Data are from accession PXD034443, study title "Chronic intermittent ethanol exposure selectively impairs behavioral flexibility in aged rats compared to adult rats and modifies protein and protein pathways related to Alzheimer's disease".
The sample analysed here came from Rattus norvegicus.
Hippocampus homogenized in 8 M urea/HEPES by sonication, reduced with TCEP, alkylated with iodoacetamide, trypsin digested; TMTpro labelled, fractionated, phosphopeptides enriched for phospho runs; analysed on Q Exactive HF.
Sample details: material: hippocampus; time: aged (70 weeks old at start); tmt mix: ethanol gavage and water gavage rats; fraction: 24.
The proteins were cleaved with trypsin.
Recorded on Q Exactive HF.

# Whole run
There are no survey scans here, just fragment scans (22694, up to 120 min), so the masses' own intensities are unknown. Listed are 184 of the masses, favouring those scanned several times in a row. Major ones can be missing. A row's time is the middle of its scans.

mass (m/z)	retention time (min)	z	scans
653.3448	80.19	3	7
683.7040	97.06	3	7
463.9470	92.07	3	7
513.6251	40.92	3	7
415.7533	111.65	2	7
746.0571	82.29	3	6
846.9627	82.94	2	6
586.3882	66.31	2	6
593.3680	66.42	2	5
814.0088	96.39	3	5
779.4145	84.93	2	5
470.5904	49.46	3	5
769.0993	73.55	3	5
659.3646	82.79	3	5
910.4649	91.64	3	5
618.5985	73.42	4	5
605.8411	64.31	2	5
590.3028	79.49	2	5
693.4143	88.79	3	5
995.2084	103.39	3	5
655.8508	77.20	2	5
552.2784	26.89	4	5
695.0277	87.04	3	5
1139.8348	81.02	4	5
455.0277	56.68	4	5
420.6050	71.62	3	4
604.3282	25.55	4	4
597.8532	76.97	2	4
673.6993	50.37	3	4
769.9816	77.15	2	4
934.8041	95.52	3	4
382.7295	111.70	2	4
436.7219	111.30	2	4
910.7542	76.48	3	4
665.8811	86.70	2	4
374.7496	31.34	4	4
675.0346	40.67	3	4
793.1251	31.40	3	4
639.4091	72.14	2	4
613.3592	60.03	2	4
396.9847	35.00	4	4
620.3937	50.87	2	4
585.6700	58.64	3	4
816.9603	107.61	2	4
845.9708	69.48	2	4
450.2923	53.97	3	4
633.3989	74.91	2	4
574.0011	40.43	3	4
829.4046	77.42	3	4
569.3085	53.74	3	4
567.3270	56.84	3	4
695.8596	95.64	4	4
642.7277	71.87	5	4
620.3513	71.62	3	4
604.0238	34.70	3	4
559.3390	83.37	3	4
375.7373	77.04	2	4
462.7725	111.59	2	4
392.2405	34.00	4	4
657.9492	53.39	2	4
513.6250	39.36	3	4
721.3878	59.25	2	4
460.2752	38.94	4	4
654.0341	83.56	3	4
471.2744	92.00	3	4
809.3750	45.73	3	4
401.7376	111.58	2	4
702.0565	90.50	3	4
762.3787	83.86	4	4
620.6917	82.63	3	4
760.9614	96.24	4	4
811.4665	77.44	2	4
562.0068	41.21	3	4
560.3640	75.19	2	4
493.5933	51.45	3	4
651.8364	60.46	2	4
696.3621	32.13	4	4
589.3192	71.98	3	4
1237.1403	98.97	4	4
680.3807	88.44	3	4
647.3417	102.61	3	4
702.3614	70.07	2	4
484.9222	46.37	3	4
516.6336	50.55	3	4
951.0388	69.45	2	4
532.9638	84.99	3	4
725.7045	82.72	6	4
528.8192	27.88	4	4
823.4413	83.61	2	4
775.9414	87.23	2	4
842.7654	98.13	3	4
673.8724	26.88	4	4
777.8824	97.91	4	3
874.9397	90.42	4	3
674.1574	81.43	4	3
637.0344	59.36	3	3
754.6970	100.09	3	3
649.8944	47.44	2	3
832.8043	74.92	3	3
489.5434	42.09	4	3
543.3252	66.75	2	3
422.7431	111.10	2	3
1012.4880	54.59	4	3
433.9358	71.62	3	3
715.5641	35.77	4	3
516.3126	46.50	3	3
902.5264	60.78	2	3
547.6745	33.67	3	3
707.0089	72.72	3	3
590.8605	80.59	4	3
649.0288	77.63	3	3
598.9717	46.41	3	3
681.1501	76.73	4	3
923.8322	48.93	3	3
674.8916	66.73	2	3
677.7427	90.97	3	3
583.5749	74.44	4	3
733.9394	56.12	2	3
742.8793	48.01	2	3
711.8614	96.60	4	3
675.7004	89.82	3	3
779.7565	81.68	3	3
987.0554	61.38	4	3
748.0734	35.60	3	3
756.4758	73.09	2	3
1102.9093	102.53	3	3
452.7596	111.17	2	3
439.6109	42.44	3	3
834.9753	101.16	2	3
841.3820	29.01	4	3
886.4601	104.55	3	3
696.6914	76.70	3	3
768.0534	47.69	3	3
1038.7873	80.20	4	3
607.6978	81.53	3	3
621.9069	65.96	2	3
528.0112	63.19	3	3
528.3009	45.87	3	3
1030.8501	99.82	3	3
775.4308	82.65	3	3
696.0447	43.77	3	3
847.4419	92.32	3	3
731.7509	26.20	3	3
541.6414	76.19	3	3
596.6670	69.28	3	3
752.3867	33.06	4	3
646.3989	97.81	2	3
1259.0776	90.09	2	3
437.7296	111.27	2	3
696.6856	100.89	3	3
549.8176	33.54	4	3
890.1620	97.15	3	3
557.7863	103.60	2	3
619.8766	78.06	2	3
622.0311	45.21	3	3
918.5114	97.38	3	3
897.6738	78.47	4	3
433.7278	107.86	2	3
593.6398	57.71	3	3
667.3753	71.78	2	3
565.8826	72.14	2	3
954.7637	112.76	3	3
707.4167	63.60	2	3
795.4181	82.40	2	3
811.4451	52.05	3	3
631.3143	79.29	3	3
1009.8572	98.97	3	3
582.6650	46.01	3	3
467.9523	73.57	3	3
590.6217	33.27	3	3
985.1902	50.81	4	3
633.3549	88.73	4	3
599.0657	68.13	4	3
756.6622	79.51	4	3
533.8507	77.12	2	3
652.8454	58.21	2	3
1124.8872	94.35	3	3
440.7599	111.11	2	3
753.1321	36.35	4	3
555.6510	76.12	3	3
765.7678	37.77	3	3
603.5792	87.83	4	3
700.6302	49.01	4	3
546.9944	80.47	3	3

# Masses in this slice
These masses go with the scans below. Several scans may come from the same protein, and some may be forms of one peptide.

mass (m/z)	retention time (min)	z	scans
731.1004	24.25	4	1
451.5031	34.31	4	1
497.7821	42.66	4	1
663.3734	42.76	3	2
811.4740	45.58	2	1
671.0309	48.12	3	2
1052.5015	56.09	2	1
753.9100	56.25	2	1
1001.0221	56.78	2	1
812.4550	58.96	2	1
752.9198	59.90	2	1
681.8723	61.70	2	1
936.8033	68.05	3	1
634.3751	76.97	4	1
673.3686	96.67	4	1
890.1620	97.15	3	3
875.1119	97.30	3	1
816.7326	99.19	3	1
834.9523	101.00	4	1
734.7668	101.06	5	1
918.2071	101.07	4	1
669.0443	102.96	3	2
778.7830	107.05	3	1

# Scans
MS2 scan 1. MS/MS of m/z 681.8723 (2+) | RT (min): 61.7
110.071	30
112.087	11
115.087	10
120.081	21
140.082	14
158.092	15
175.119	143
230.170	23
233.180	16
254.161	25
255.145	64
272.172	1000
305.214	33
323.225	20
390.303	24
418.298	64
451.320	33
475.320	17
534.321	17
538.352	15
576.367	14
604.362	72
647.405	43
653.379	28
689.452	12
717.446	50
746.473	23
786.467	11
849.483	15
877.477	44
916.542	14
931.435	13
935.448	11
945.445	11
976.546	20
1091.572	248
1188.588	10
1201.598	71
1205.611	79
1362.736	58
Leading candidate: [TMTpro]-LGELC[Carbamidomethyl]VDPR (almost certain)
Source protein: Protein MON2 homolog (Mon2, D3ZCG3)
Explained peaks: imm. R-NH3 112.087, y1-NH3 158.092, y1 175.119, y2-H2O 254.161, y2-NH3 255.145, y2 272.172, tag ion 305.214, a1 390.303, b1 418.298, b2 475.320, a3 576.367, b3 604.362, a4 689.452, b4 717.446, a5 849.483, b5 877.477, y8 945.445, b6 976.546, b7 1091.572, precursor 1362.736

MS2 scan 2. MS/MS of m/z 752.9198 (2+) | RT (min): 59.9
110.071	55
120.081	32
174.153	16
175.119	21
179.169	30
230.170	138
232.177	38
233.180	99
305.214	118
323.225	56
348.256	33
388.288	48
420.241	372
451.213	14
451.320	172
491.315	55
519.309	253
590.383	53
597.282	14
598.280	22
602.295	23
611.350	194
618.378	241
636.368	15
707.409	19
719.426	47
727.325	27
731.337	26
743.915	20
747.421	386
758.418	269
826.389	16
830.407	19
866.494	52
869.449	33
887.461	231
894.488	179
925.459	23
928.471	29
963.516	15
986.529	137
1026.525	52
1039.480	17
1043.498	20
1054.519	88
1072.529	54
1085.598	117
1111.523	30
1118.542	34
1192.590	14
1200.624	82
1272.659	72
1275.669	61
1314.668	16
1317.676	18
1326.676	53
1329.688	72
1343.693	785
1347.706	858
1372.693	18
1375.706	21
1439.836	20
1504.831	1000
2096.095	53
Leading candidate: [TMTpro]-DVVEFC[Carbamidomethyl]K[TMTpro] (almost certain)
Source protein: Protein phosphatase 1, regulatory subunit 13B (Ppp1r13b, A0ABK0LM46)
Explained peaks: imm. F 120.081, tag ion 305.214, b1 420.241, y1 451.320, a2 491.315, b2 519.309, a3 590.383, y2 611.350, b3 618.378, a4 719.426, precursor-H2O^2+ 743.915, b4 747.421, y3 758.418, a5 866.494, y4-H2O 869.449, y4 887.461, b5 894.488, y5 986.529, a6 1026.525, b6 1054.519, y6 1085.598, precursor 1504.831

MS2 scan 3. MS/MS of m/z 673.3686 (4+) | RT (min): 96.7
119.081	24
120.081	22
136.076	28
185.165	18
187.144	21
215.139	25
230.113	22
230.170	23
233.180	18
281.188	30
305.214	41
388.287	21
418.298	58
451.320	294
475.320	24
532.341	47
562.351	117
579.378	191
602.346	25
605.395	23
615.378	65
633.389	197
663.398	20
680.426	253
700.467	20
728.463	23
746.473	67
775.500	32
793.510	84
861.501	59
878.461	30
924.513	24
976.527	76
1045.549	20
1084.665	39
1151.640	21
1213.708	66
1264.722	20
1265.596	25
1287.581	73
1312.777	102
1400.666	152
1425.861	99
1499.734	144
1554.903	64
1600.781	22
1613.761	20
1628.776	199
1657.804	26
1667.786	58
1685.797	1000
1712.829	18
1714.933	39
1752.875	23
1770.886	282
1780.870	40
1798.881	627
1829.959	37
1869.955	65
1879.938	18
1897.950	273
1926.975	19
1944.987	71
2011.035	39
Leading candidate: [TMTpro]-LGGTIDDC[Carbamidomethyl]ELVEGLVLTQK[TMTpro] with a sodium ion in place of a proton (+21.982 Da); the site is not settled (highly likely)
Source protein: T-complex protein 1 subunit delta (Cct4, Q7TPB1)
Explained peaks: internal-TI-CO 187.144, internal-TI 215.139, internal-TQ 230.113, tag ion 305.214, b1 418.298, y1 451.320, b2 475.320, b3 532.341, y2-NH3 562.351, y2 579.378, a4 605.395, b4-H2O 615.378, b4 633.389, y3-NH3 663.398, y3 680.426, b5-H2O 728.463, b5 746.473, y4-H2O 775.500, y4 793.510, b6 861.501, b7 976.527, y8 1213.708, b9 1265.596, y9 1312.777, y10 1425.861, y11 1554.903, a12 1600.781, b12 1628.776, a13 1657.804, b13-H2O 1667.786, b13 1685.797, y12 1714.933, a14 1770.886, b14-H2O 1780.870, b14 1798.881, y13 1829.959, a15 1869.955, b15-H2O 1879.938, b15 1897.950, y14-H2O 1926.975, y14 1944.987, b16 2011.035

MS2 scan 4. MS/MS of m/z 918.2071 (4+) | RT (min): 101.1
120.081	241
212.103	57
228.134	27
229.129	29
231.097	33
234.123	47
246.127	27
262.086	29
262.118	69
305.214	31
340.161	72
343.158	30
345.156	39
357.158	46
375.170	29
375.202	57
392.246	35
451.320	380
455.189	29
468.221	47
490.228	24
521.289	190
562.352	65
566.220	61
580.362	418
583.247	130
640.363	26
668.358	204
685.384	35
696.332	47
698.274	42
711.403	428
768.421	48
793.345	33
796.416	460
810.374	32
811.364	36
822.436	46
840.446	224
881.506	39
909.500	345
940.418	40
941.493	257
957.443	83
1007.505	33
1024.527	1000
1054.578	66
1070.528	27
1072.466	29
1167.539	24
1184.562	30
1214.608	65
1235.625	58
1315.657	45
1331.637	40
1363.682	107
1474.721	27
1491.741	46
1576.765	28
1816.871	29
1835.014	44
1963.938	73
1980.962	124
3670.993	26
Leading candidate: [TMTpro]-SEFQIDPNQQDINFINFTC[Carbamidomethyl]LTEMEK[TMTpro] (almost certain)
Source protein: Vacuolar protein sorting 13 homolog A (Vps13a, A0A8I5ZVN0)
Explained peaks: imm. F 120.081, internal-PN 212.103, internal-IN 228.134, internal-TE 231.097, internal-NF-CO 234.123, internal-TC[Carbamidomethyl] 262.086, internal-NF 262.118, tag ion 305.214, internal-PNQ 340.161, internal-DIN 343.158, internal-TC[Carbamidomethyl]L-H2O 357.158, internal-TC[Carbamidomethyl]L 375.170, internal-INF 375.202, b1 392.246, y1 451.320, internal-DPNQ 455.189, internal-PNQQ 468.221, internal-DINF 490.228, b2 521.289, y2-H2O 562.352, y2 580.362, internal-PNQQD 583.247, a3 640.363, b3 668.358, internal-PNQQDI 696.332, y3 711.403, a4 768.421, b4 796.416, y4-H2O 822.436, y4 840.446, a5 881.506, b5 909.500, y5 941.493, b6-NH3 1007.505, b6 1024.527, y6 1054.578, y7 1214.608, b8 1235.625, y8 1315.657, b9 1363.682, b10-NH3 1474.721, b10 1491.741, y10 1576.765, b13-NH3 1816.871, b14-NH3 1963.938, b14 1980.962

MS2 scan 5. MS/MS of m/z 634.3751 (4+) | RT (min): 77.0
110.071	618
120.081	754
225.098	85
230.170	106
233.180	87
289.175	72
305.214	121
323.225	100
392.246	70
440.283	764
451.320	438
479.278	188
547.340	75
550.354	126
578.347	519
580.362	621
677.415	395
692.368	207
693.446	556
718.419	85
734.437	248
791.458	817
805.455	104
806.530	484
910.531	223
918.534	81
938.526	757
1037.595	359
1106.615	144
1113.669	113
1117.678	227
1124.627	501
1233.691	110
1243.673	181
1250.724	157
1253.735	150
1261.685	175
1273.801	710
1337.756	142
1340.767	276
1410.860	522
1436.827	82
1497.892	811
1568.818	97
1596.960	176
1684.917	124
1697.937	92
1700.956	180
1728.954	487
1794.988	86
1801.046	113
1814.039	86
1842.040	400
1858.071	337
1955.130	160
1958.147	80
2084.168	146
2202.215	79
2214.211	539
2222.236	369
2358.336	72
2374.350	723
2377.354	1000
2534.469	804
Leading candidate: no confident match

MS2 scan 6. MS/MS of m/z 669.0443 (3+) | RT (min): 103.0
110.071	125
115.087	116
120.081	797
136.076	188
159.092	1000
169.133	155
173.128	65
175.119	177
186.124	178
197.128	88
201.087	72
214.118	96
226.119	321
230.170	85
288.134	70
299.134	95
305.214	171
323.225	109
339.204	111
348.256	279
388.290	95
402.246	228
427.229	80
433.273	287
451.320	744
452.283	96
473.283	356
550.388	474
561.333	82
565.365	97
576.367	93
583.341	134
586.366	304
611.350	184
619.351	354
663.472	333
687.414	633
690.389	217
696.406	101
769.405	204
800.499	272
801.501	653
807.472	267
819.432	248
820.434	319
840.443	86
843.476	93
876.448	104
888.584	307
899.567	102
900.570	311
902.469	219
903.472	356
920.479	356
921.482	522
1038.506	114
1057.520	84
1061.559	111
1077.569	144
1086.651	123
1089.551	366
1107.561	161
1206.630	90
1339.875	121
Leading candidate: [TMTpro]-QWAETWVLTLAGVAR (almost certain)
Source protein: Protein MON2 homolog (Mon2, D3ZCG3)
Explained peaks: imm. W 159.092, y1 175.119, tag ion 305.214, y4 402.246, b1 433.273, y5 473.283, y6 586.366, b2 619.351, y7 687.414, b3 690.389, y8 800.499, b4 819.432, y9 899.567, b5-H2O 902.469, b5 920.479

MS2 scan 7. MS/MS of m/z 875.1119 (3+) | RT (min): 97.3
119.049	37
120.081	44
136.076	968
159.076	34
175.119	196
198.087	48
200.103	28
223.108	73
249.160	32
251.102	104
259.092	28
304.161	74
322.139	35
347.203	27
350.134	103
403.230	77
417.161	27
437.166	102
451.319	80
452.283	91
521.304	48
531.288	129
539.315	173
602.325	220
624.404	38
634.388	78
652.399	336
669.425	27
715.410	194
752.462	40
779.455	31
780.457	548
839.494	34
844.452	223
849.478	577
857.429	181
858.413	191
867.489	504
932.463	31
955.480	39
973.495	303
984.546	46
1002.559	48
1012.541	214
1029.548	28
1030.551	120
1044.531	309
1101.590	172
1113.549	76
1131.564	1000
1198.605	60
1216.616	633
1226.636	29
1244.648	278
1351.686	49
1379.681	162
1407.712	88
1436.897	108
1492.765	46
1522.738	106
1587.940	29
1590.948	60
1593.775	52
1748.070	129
Leading candidate: [TMTpro]-FSLQSYADYISAEELAQVER (almost certain)
Source protein: E3 ubiquitin-protein ligase RNF123 (Rnf123, D3ZXK7)
Explained peaks: imm. F 120.081, imm. Y 136.076, internal-SA 159.076, y1 175.119, internal-AQ 200.103, internal-SY-CO 223.108, internal-SY 251.102, internal-EE 259.092, y2 304.161, internal-SYA 322.139, internal-YAD 350.134, y3 403.230, internal-SAEE 417.161, internal-SYAD 437.166, b1 452.283, b2-H2O 521.304, y4 531.288, b2 539.315, y5 602.325, a3 624.404, b3-H2O 634.388, b3 652.399, y6 715.410, a4 752.462, b4 780.457, a5 839.494, y7 844.452, b5-H2O 849.478, b5 867.489, y8-H2O 955.480, y8 973.495, a6 1002.559, b6-H2O 1012.541, b6 1030.551, y9 1044.531, b7 1101.590, y10-H2O 1113.549, y10 1131.564, b8-H2O 1198.605, b8 1216.616, y11-H2O 1226.636, y11 1244.648, a9 1351.686, b9 1379.681, y12 1407.712, b10 1492.765, y13 1522.738, y14 1593.775

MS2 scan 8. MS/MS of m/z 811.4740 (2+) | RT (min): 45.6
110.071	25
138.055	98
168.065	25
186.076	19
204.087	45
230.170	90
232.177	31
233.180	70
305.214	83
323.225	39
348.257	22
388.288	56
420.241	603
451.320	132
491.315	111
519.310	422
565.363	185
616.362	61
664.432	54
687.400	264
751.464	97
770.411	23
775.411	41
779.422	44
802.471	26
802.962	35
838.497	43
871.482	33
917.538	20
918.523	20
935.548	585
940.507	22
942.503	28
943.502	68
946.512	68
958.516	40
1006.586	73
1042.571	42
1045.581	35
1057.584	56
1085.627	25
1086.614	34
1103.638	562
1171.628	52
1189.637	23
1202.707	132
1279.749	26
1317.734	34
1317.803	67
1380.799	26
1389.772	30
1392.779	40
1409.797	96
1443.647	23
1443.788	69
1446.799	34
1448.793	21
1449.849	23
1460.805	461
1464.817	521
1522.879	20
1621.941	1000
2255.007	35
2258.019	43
Leading candidate: [TMTpro]-DVPAPSSVNK[TMTpro] (almost certain)
Source protein: Vacuolar protein sorting 13 homolog A (Vps13a, A0A8I5ZVN0)
Explained peaks: tag ion 305.214, b1 420.241, y1 451.320, a2 491.315, b2 519.310, y2 565.363, b3 616.362, y3 664.432, b4 687.400, y4 751.464, precursor-H2O^2+ 802.471, precursor-NH3^2+ 802.962, y5 838.497, b6 871.482, y6-H2O 917.538, y6-NH3 918.523, y6 935.548, b7-H2O 940.507, b7 958.516, y7 1006.586, b8 1057.584, y8-H2O 1085.627, y8-NH3 1086.614, y8 1103.638, b9 1171.628, y9 1202.707, precursor 1621.941

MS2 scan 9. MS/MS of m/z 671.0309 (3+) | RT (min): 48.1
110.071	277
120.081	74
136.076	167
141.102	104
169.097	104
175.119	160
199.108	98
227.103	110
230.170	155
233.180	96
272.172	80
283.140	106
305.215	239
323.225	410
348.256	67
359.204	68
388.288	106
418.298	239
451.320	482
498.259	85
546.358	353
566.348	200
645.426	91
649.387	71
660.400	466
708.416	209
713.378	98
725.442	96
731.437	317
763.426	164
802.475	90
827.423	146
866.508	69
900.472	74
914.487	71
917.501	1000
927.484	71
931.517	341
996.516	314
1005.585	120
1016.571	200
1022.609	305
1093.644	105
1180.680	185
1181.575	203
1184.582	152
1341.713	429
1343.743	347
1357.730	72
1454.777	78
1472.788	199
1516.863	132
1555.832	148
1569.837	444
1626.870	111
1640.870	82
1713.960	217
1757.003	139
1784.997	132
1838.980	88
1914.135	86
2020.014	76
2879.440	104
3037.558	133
Leading candidate: [TMTpro]-LQNAADVPANM[Oxidation]DK[TMTpro] (almost certain)
Source protein: Cytosolic purine 5'-nucleotidase (Nt5c2, D3ZMY7)
Explained peaks: internal-PAN 283.140, tag ion 305.215, b1 418.298, y1 451.320, y6^2+ 498.259, b2 546.358, y2 566.348, y3-CH4SO 649.387, b3 660.400, y3 713.378, b4 731.437, y4-CH4SO 763.426, b5 802.475, y4 827.423, b6-NH3 900.472, b6 917.501, y6-CH4SO 931.517, b7 1016.571

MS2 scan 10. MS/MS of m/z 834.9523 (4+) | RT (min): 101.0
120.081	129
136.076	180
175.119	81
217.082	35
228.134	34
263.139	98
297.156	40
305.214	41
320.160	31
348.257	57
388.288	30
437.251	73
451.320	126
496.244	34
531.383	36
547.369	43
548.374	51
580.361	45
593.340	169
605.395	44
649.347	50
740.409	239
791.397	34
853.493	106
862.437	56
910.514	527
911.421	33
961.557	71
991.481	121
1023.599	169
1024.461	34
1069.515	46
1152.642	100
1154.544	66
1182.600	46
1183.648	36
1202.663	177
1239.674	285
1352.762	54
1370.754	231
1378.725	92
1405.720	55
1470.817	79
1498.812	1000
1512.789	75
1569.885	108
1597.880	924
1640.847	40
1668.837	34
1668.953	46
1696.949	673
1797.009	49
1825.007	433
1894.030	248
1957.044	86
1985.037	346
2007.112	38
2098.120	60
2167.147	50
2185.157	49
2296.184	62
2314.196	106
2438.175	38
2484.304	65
Leading candidate: [TMTpro]-NC[Carbamidomethyl]LLRPGSPAQVVQC[Carbamidomethyl]ISELGIFGVYVR (almost certain)
Source protein: Glutathione synthetase (Gss, P46413)
Explained peaks: imm. F 120.081, imm. Y 136.076, y1 175.119, internal-SE 217.082, internal-QV 228.134, internal-VY 263.139, internal-PAQ 297.156, tag ion 305.214, internal-GVY 320.160, y3 437.251, y5 593.340, y6 740.409, y7 853.493, y8 910.514, b5 961.557, y9 1023.599, y10 1152.642, b8 1202.663, y11 1239.674, y12 1352.762, b10 1370.754, a11 1470.817, b11 1498.812, y13 1512.789, a12 1569.885, b12 1597.880, y14 1640.847, a13 1668.953, b13 1696.949, a14 1797.009, b14 1825.007, a15 1957.044, b15 1985.037, b16 2098.120, b17-H2O 2167.147, b17 2185.157, b18-H2O 2296.184, b18 2314.196, b20 2484.304

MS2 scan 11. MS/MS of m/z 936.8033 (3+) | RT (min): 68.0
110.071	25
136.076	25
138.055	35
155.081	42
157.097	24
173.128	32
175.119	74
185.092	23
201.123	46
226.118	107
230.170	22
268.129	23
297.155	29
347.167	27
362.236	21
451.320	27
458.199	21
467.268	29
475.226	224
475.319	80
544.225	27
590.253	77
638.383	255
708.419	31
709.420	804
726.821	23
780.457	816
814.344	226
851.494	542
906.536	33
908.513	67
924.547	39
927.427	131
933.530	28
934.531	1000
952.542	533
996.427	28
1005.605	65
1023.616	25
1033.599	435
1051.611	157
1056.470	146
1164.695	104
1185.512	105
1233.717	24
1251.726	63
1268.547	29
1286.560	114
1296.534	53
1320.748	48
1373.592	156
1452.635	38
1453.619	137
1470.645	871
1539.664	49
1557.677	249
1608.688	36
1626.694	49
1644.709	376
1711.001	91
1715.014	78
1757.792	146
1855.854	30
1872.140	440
Leading candidate: [TMTpro]-GLYAAATVISSPSTEELSHDQGDR (almost certain)
Source protein: Rap guanine nucleotide exchange factor 2 (Rapgef2, F1M386)
Explained peaks: imm. H 110.071, imm. Y 136.076, internal-SP-CO 157.097, internal-TV-CO 173.128, y1 175.119, internal-SP 185.092, internal-TV 201.123, y3 347.167, b1 362.236, y4-NH3 458.199, y4 475.226, b2 475.319, internal-PSTEE 544.225, y5 590.253, b3 638.383, b4 709.420, y13-H2O^2+ 726.821, b5 780.457, y7 814.344, b6 851.494, a7 924.547, y8 927.427, b7-H2O 934.531, b7 952.542, a8 1023.616, b8-H2O 1033.599, b8 1051.611, y9 1056.470, b9 1164.695, y10 1185.512, b10-H2O 1233.717, b10 1251.726, y11-H2O 1268.547, y11 1286.560, b11-H2O 1320.748, y12 1373.592, y13-H2O 1452.635, y13-NH3 1453.619, y13 1470.645, y14-H2O 1539.664, y14 1557.677, y15-H2O 1626.694, y15 1644.709, y16 1757.792

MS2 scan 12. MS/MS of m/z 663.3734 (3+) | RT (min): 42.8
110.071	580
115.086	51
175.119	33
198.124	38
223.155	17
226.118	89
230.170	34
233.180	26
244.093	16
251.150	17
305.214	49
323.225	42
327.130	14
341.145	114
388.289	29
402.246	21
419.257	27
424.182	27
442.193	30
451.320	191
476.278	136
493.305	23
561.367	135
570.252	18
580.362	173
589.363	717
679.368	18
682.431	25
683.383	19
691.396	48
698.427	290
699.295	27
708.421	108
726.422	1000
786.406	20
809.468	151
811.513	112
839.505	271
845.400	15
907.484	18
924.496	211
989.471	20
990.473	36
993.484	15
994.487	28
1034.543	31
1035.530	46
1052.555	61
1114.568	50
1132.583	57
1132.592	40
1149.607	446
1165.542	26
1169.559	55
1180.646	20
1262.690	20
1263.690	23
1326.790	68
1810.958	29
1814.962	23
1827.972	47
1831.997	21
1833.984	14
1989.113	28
Leading candidate: [TMTpro]-NGLHLPQDTQEK[TMTpro] (almost certain)
Source protein: Thimet oligopeptidase (Thop1, P24155)
Explained peaks: imm. H 110.071, internal-PQ-CO 198.124, internal-LH-CO 223.155, internal-PQ 226.118, internal-QD 244.093, internal-LH 251.150, tag ion 305.214, internal-PQD 341.145, b1 419.257, internal-PQDT 442.193, y1 451.320, b2 476.278, a3 561.367, internal-PQDTQ 570.252, y2 580.362, b3 589.363, y3-NH3 691.396, a4 698.427, internal-PQDTQE 699.295, y3 708.421, b4 726.422, y4 809.468, a5 811.513, b5 839.505, y5 924.496, y6-H2O 1034.543, y6-NH3 1035.530, y6 1052.555, y7-NH3 1132.583, y7 1149.607, y8 1262.690, y8 13C 1263.690

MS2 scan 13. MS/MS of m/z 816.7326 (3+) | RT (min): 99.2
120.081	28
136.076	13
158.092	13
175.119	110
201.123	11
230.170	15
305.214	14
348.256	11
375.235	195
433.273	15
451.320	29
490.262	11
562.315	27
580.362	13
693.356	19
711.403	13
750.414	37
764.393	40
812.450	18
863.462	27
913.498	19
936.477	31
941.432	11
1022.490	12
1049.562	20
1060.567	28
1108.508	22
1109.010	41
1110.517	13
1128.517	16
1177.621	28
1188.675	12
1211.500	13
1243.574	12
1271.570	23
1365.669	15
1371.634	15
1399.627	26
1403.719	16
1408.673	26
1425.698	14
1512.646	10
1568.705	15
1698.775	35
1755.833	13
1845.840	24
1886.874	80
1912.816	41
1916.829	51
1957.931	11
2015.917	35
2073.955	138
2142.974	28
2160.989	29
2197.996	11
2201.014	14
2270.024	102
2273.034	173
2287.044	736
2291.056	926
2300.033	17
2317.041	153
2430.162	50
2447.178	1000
Leading candidate: [TMTpro]-QEMAVC[Carbamidomethyl]PEQLGEFLDSLR with a sodium ion in place of a proton (+21.982 Da) (unlocalised) (highly likely)
Source protein: N-terminal EF-hand calcium-binding protein 2 (Necab2, F1LQY6)
Explained peaks: imm. F 120.081, y1-NH3 158.092, y1 175.119, tag ion 305.214, y3 375.235, b1 433.273, y4 490.262, b2 562.315, b3 693.356, y6 750.414, b4 764.393, b5 863.462, y8 936.477, y9 1049.562, y10 1177.621, a8 1243.574, b8 1271.570, a9 1371.634, b9 1399.627, y12-NH3 1408.673, y12 1425.698, y13-NH3 1568.705, b12 1698.775, y15 1755.833, b13 1845.840, y16 1886.874, y17 2015.917, b15 2073.955, b16-H2O 2142.974, b16 2160.989

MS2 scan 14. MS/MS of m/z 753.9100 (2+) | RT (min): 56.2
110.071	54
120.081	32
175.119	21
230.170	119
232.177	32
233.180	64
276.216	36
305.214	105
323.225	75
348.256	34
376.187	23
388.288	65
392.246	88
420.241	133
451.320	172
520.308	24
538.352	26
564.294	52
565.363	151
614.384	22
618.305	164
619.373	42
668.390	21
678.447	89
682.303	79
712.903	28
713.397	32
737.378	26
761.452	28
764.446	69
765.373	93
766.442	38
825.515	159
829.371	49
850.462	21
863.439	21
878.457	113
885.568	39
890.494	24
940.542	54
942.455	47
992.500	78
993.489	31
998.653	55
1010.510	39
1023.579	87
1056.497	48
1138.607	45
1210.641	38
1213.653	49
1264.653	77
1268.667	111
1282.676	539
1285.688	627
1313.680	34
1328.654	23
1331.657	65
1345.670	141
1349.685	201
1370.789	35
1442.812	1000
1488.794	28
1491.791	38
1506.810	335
Leading candidate: [TMTpro]-DM[Oxidation]DFLNK[TMTpro] (almost certain)
Source protein: Phosphatidylinositol 5-phosphate 4-kinase type-2 gamma (Pip4k2c, O88370)
Explained peaks: imm. F 120.081, tag ion 305.214, a1 392.246, b1 420.241, y1 451.320, y2 565.363, b3-CH4SO 618.305, y3 678.447, b3 682.303, b4-CH4SO 765.373, y4 825.515, b4 829.371, b5-CH4SO 878.457, y5 940.542, b5 942.455, b6-CH4SO 992.500, y6-CH4SO 1023.579, b6 1056.497, precursor 1506.810

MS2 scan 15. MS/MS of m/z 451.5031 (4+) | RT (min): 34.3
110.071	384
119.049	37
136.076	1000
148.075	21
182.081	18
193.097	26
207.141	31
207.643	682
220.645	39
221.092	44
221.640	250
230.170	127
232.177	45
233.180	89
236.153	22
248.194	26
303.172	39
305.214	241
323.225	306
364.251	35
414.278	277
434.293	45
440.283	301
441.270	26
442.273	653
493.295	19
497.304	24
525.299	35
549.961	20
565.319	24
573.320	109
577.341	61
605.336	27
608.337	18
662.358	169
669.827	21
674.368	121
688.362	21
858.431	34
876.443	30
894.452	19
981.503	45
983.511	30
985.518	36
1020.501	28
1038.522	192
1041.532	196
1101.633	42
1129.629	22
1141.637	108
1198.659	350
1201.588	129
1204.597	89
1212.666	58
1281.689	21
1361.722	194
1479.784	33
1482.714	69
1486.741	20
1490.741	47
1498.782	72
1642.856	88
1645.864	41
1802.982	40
Leading candidate: none found

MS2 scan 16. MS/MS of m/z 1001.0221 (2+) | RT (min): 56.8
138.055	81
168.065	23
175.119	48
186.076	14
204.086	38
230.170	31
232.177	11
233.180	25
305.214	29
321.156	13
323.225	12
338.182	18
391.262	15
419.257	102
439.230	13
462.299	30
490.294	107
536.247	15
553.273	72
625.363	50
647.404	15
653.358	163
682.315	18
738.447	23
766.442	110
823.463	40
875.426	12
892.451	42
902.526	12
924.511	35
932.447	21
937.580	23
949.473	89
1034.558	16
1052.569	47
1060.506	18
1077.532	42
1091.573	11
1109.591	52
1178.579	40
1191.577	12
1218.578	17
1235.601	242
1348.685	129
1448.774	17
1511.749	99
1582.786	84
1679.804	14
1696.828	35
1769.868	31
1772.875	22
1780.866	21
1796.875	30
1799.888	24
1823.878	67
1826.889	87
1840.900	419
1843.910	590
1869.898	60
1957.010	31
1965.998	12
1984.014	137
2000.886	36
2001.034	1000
Leading candidate: [TMTpro]-NAYIGTQGPLENTYR (almost certain)
Source protein: Tyrosine-protein phosphatase non-receptor type 9 (Ptpn9, Q641Z2)
Explained peaks: y1 175.119, tag ion 305.214, y2-NH3 321.156, y2 338.182, a1 391.262, b1 419.257, y3 439.230, a2 462.299, b2 490.294, y4-NH3 536.247, y4 553.273, a3 625.363, b3 653.358, y5 682.315, a4 738.447, b4 766.442, b5 823.463, y7-NH3 875.426, y7 892.451, b6 924.511, y8-NH3 932.447, y8 949.473, b7-H2O 1034.558, b7 1052.569, y9-NH3 1060.506, y9 1077.532, b8-H2O 1091.573, b8 1109.591, y10 1178.579, y11-NH3 1218.578, y11 1235.601, y12 1348.685, b11 1448.774, y13 1511.749, y14 1582.786, precursor 2001.034

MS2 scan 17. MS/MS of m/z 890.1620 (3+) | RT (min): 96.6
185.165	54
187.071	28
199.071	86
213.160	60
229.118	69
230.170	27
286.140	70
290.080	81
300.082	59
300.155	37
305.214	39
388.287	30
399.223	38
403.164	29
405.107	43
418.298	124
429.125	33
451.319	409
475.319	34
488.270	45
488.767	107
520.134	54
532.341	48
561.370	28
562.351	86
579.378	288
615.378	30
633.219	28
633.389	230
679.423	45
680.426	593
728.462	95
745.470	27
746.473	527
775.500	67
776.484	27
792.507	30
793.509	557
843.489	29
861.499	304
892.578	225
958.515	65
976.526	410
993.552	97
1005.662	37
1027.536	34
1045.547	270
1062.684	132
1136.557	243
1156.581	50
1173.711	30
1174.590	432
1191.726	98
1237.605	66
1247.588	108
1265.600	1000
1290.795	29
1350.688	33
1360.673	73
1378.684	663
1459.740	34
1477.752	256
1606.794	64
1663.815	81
Compared with scan 3, this peptide measures about 21.98 Da lighter. Recurring here: scan 3's b5, b6, b7, b9, y1, y2, y3 and y4. Moved by the same mass: scan 3's b12 to 1606.794, b13 to 1663.815, y8 to 1191.726, y9 to 1290.795.
Leading candidate: [TMTpro]-LGGTIDDC[Carbamidomethyl]ELVEGLVLTQK[TMTpro] (almost certain)
Source protein: T-complex protein 1 subunit delta (Cct4, Q7TPB1)
Explained peaks: internal-LV-CO 185.165, internal-EG 187.071, internal-LV 213.160, internal-ID 229.118, internal-VEG 286.140, internal-C[Carbamidomethyl]E 290.080, internal-EGL 300.155, tag ion 305.214, internal-LVEG 399.223, internal-C[Carbamidomethyl]EL 403.164, internal-DC[Carbamidomethyl]E 405.107, b1 418.298, y1 451.319, b2 475.319, internal-DDC[Carbamidomethyl]E 520.134, b3 532.341, y2-H2O 561.370, y2-NH3 562.351, y2 579.378, b4-H2O 615.378, b4 633.389, y3 680.426, b5-H2O 728.462, b5 746.473, y4-H2O 775.500, y4-NH3 776.484, y4 793.509, b6-H2O 843.489, b6 861.499, y5 892.578, b7-H2O 958.515, b7 976.526, y6 1005.662, y7 1062.684, b8 1136.557, y8-H2O 1173.711, y8 1191.726, a9 1237.605, b9-H2O 1247.588, b9 1265.600, y9 1290.795, a10 1350.688, b10-H2O 1360.673, b10 1378.684, b11-H2O 1459.740, b11 1477.752, b12 1606.794, b13 1663.815

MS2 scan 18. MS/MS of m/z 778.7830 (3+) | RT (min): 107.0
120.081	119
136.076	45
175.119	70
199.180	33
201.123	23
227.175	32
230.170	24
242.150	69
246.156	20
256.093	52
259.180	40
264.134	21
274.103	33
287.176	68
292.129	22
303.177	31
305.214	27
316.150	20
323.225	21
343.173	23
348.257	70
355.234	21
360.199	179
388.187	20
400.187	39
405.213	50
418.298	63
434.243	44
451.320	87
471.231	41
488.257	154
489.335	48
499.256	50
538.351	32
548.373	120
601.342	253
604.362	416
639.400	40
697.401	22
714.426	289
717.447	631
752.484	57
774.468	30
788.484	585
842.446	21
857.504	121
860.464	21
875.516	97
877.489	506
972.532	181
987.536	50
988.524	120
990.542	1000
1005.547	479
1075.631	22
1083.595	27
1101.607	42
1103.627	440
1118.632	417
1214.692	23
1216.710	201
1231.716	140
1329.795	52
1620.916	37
Leading candidate: [TMTpro]-LADLASDLLLQYLLQGGAR (almost certain)
Source protein: Neurosecretory protein VGF (Vgf, P20156)
Explained peaks: imm. Y 136.076, y1 175.119, internal-LL-CO 199.180, internal-LL 227.175, internal-LQ 242.150, y2 246.156, internal-ASD-H2O 256.093, internal-QY-CO 264.134, internal-ASD 274.103, internal-QY 292.129, y3 303.177, tag ion 305.214, internal-SDL 316.150, y4-NH3 343.173, internal-LLQ 355.234, y4 360.199, internal-LQY 405.213, b1 418.298, y5-NH3 471.231, y5 488.257, b2 489.335, y6 601.342, b3 604.362, y7-NH3 697.401, y7 714.426, b4 717.447, b5 788.484, b6-H2O 857.504, y8-NH3 860.464, b6 875.516, y8 877.489, b7-H2O 972.532, y9-NH3 988.524, b7 990.542, y9 1005.547, a8 1075.631, y10-NH3 1101.607, b8 1103.627, y10 1118.632, y11-NH3 1214.692, b9 1216.710, y11 1231.716, b10 1329.795, b12 1620.916

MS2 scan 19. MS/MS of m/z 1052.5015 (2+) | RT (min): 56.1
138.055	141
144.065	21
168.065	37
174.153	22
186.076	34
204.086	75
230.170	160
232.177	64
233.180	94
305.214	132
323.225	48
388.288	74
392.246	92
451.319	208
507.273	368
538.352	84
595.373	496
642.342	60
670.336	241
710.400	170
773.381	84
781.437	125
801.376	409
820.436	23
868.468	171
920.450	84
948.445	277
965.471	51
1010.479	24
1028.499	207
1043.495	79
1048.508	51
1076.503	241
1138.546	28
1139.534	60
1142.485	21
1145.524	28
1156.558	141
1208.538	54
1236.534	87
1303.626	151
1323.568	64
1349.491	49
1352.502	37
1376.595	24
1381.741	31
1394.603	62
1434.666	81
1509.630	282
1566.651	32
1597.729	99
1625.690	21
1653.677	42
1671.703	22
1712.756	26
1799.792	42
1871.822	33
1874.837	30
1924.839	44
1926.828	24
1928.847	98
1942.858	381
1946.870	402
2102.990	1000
Leading candidate: [TMTpro]-SDYMFQC[Carbamidomethyl]SADGSK[TMTpro] (almost certain)
Source protein: Glutathione synthetase (Gss, P46413)
Explained peaks: tag ion 305.214, b1 392.246, y1 451.319, b2 507.273, y2 538.352, y3 595.373, a3 642.342, b3 670.336, y4 710.400, a4 773.381, y5 781.437, b4 801.376, y6 868.468, a5 920.450, b5 948.445, y7 1028.499, precursor-H2O^2+ 1043.495, a6 1048.508, b6 1076.503, y8-H2O 1138.546, y8-NH3 1139.534, y8 1156.558, a7 1208.538, b7 1236.534, y9 1303.626, b8 1323.568, b9-H2O 1376.595, b9 1394.603, y10 1434.666, b10 1509.630, b11 1566.651, y11 1597.729, a12 1625.690, b12 1653.677, y12 1712.756

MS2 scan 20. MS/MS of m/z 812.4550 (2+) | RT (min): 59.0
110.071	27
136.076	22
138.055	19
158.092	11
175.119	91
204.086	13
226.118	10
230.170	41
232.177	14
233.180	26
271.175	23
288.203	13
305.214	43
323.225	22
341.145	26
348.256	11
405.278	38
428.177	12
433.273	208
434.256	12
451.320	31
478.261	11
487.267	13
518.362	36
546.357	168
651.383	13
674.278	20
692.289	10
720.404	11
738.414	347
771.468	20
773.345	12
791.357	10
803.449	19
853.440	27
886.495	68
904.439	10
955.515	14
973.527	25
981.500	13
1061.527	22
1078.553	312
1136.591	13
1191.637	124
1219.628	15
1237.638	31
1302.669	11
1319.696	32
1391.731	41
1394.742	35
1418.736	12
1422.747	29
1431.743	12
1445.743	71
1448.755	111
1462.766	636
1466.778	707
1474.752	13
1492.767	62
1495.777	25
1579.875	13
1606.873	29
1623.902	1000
Leading candidate: [TMTpro]-QLPQDSYTVLR (almost certain)
Source protein: NHS-like 2 (Nhsl2, A0ABK0LAX7)
Explained peaks: imm. Y 136.076, y1-NH3 158.092, y1 175.119, y2-NH3 271.175, y2 288.203, tag ion 305.214, internal-PQD 341.145, a1 405.278, internal-PQDS 428.177, b1 433.273, a2 518.362, b2 546.357, y5 651.383, internal-PQDSYT 692.289, y6-H2O 720.404, y6 738.414, b4 771.468, precursor-H2O^2+ 803.449, y7 853.440, b5 886.495, b6-H2O 955.515, b6 973.527, y8 981.500, y9-NH3 1061.527, y9 1078.553, b7 1136.591, y10 1191.637, b8-H2O 1219.628, b8 1237.638, precursor 1623.902

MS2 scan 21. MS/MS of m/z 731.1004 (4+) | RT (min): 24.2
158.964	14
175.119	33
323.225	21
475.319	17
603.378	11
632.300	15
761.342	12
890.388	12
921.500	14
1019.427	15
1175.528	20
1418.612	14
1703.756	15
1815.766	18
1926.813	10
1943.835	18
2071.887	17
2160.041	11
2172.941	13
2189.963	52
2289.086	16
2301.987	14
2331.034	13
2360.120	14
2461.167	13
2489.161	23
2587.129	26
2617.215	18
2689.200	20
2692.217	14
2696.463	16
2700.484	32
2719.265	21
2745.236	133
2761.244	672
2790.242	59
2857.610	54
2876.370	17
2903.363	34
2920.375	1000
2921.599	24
Leading candidate: [TMTpro]-GLQETQQERENEREEEAEQER (highly likely)
Source protein: Neurosecretory protein VGF (Vgf, P20156)
Explained peaks: y1 175.119, b2 475.319, b3 603.378, y5 632.300, y6 761.342, y7 890.388, y8 1019.427, y9 1175.528, y11 1418.612, y13 1703.756, y14-NH3 1815.766, y15-NH3 1943.835, y16-NH3 2071.887, y17-NH3 2172.941, y17 2189.963, y18-NH3 2301.987

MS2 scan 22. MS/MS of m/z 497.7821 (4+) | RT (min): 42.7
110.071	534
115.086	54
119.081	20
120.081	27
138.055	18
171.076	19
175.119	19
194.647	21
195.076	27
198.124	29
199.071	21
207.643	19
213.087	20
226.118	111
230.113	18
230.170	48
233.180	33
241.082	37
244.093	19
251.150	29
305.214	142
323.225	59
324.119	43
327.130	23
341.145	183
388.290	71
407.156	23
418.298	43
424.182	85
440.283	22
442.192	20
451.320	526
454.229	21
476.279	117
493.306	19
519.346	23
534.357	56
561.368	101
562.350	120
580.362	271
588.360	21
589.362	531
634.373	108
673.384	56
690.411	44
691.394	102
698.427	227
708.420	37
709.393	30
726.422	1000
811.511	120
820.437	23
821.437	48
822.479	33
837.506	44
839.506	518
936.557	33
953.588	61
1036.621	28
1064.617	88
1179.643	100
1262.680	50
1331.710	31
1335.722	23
Same neutral mass as scan 12, in a different charge state and at about the same time. Shared peaks include that scan's b2, b3, b4, b5, y1, y2, y3 and y8.
Leading candidate: [TMTpro]-NGLHLPQDTQEK[TMTpro] (almost certain)
Source protein: Thimet oligopeptidase (Thop1, P24155)
Explained peaks: imm. H 110.071, internal-PQ-CO 198.124, internal-PQ 226.118, internal-TQ 230.113, internal-QD 244.093, internal-LH 251.150, tag ion 305.214, internal-PQD 341.145, internal-PQDT 442.192, y1 451.320, internal-LPQD 454.229, b2 476.279, a3 561.368, y2-H2O 562.350, y2 580.362, b3 589.362, y3-H2O 690.411, y3-NH3 691.394, a4 698.427, y3 708.420, b4-NH3 709.393, b4 726.422, a5 811.511, b5-NH3 822.479, b5 839.506, b6 936.557, a7 1036.621, b7 1064.617, b8 1179.643, y8 1262.680

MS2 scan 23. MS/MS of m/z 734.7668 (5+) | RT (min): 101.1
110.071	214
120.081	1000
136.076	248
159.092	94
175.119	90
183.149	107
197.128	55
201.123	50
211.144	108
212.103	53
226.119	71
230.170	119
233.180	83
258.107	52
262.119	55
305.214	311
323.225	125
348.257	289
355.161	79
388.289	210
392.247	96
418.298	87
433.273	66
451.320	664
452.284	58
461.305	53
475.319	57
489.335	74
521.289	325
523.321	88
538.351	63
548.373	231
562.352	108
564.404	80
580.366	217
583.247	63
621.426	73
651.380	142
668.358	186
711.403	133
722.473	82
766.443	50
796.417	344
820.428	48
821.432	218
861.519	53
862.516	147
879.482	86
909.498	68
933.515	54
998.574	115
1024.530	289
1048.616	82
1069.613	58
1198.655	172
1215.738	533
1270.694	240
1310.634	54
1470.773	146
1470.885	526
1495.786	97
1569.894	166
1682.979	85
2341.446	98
Same neutral mass as scan 4, in a different charge state and at about the same time. The peaks in common include scan 4's b2, b3, b4, b5, b6, y1, y2 and y3.
Leading candidate: [TMTpro]-SEFQIDPNQQDINFINFTC[Carbamidomethyl]LTEMEK[TMTpro] (highly likely)
Source protein: Vacuolar protein sorting 13 homolog A (Vps13a, A0A8I5ZVN0)
Explained peaks: imm. F 120.081, tag ion 305.214, b1 392.247, y1 451.320, b2 521.289, y2-H2O 562.352, y2 580.366, internal-PNQQD 583.247, b3 668.358, y3 711.403, b4 796.417, b5 909.498, b6 1024.530

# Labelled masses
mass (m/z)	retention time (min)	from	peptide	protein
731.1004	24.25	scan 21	[TMTpro]-GLQETQQERENEREEEAEQER	Vgf
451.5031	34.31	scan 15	unlabelled	-
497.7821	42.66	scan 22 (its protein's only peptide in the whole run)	[TMTpro]-NGLHLPQDTQEK[TMTpro]	Thop1 (rests on one peptide)
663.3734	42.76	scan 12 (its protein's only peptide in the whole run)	[TMTpro]-NGLHLPQDTQEK[TMTpro]	Thop1 (rests on one peptide)
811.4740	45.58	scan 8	[TMTpro]-DVPAPSSVNK[TMTpro]	Vps13a
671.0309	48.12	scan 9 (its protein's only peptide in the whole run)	[TMTpro]-LQNAADVPANM[Oxidation]DK[TMTpro]	Nt5c2 (rests on one peptide)
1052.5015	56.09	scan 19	[TMTpro]-SDYMFQC[Carbamidomethyl]SADGSK[TMTpro]	Gss
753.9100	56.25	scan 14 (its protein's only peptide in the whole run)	[TMTpro]-DM[Oxidation]DFLNK[TMTpro]	Pip4k2c (rests on one peptide)
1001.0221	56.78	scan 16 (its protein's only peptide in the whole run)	[TMTpro]-NAYIGTQGPLENTYR	Ptpn9 (rests on one peptide)
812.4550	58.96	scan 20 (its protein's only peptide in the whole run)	[TMTpro]-QLPQDSYTVLR	Nhsl2 (rests on one peptide)
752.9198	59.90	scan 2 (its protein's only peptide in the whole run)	[TMTpro]-DVVEFC[Carbamidomethyl]K[TMTpro]	Ppp1r13b (rests on one peptide)
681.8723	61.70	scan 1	[TMTpro]-LGELC[Carbamidomethyl]VDPR	Mon2
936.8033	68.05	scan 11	[TMTpro]-GLYAAATVISSPSTEELSHDQGDR	Rapgef2
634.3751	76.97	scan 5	unlabelled	-
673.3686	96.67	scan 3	[TMTpro]-LGGTIDDC[Carbamidomethyl]ELVEGLVLTQK[TMTpro] plus a sodium ion in place of a proton (+21.982 Da), site not determined	Cct4
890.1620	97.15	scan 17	[TMTpro]-LGGTIDDC[Carbamidomethyl]ELVEGLVLTQK[TMTpro]	Cct4
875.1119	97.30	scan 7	[TMTpro]-FSLQSYADYISAEELAQVER	Rnf123
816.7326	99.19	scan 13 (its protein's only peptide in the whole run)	[TMTpro]-QEMAVC[Carbamidomethyl]PEQLGEFLDSLR, carrying a sodium ion in place of a proton (+21.982 Da) at an undetermined site	Necab2 (rests on one peptide)
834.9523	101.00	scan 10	[TMTpro]-NC[Carbamidomethyl]LLRPGSPAQVVQC[Carbamidomethyl]ISELGIFGVYVR	Gss
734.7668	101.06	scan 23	[TMTpro]-SEFQIDPNQQDINFINFTC[Carbamidomethyl]LTEMEK[TMTpro]	Vps13a
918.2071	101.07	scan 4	[TMTpro]-SEFQIDPNQQDINFINFTC[Carbamidomethyl]LTEMEK[TMTpro]	Vps13a
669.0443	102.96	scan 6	[TMTpro]-QWAETWVLTLAGVAR	Mon2
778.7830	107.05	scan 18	[TMTpro]-LADLASDLLLQYLLQGGAR	Vgf

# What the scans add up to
- Scans 1 and 6: 2 peptides of Protein MON2 homolog (Mon2, D3ZCG3). These scans cover residues 1027-1035 and 1108-1122 of its 1715 residues.
- Scans 4, 8 and 23: 2 peptides of Vacuolar protein sorting 13 homolog A (Vps13a, A0A8I5ZVN0). These scans cover residues 1340-1349 and 2160-2184 of its 3456 residues.
- Scans 10 and 19: 2 peptides of Glutathione synthetase (Gss, P46413). These scans cover residues 126-138 and 408-434 of its 474 residues.
- Scans 18 and 21: 2 peptides of Neurosecretory protein VGF (Vgf, P20156). These scans cover residues 327-345 and 353-373 of its 617 residues.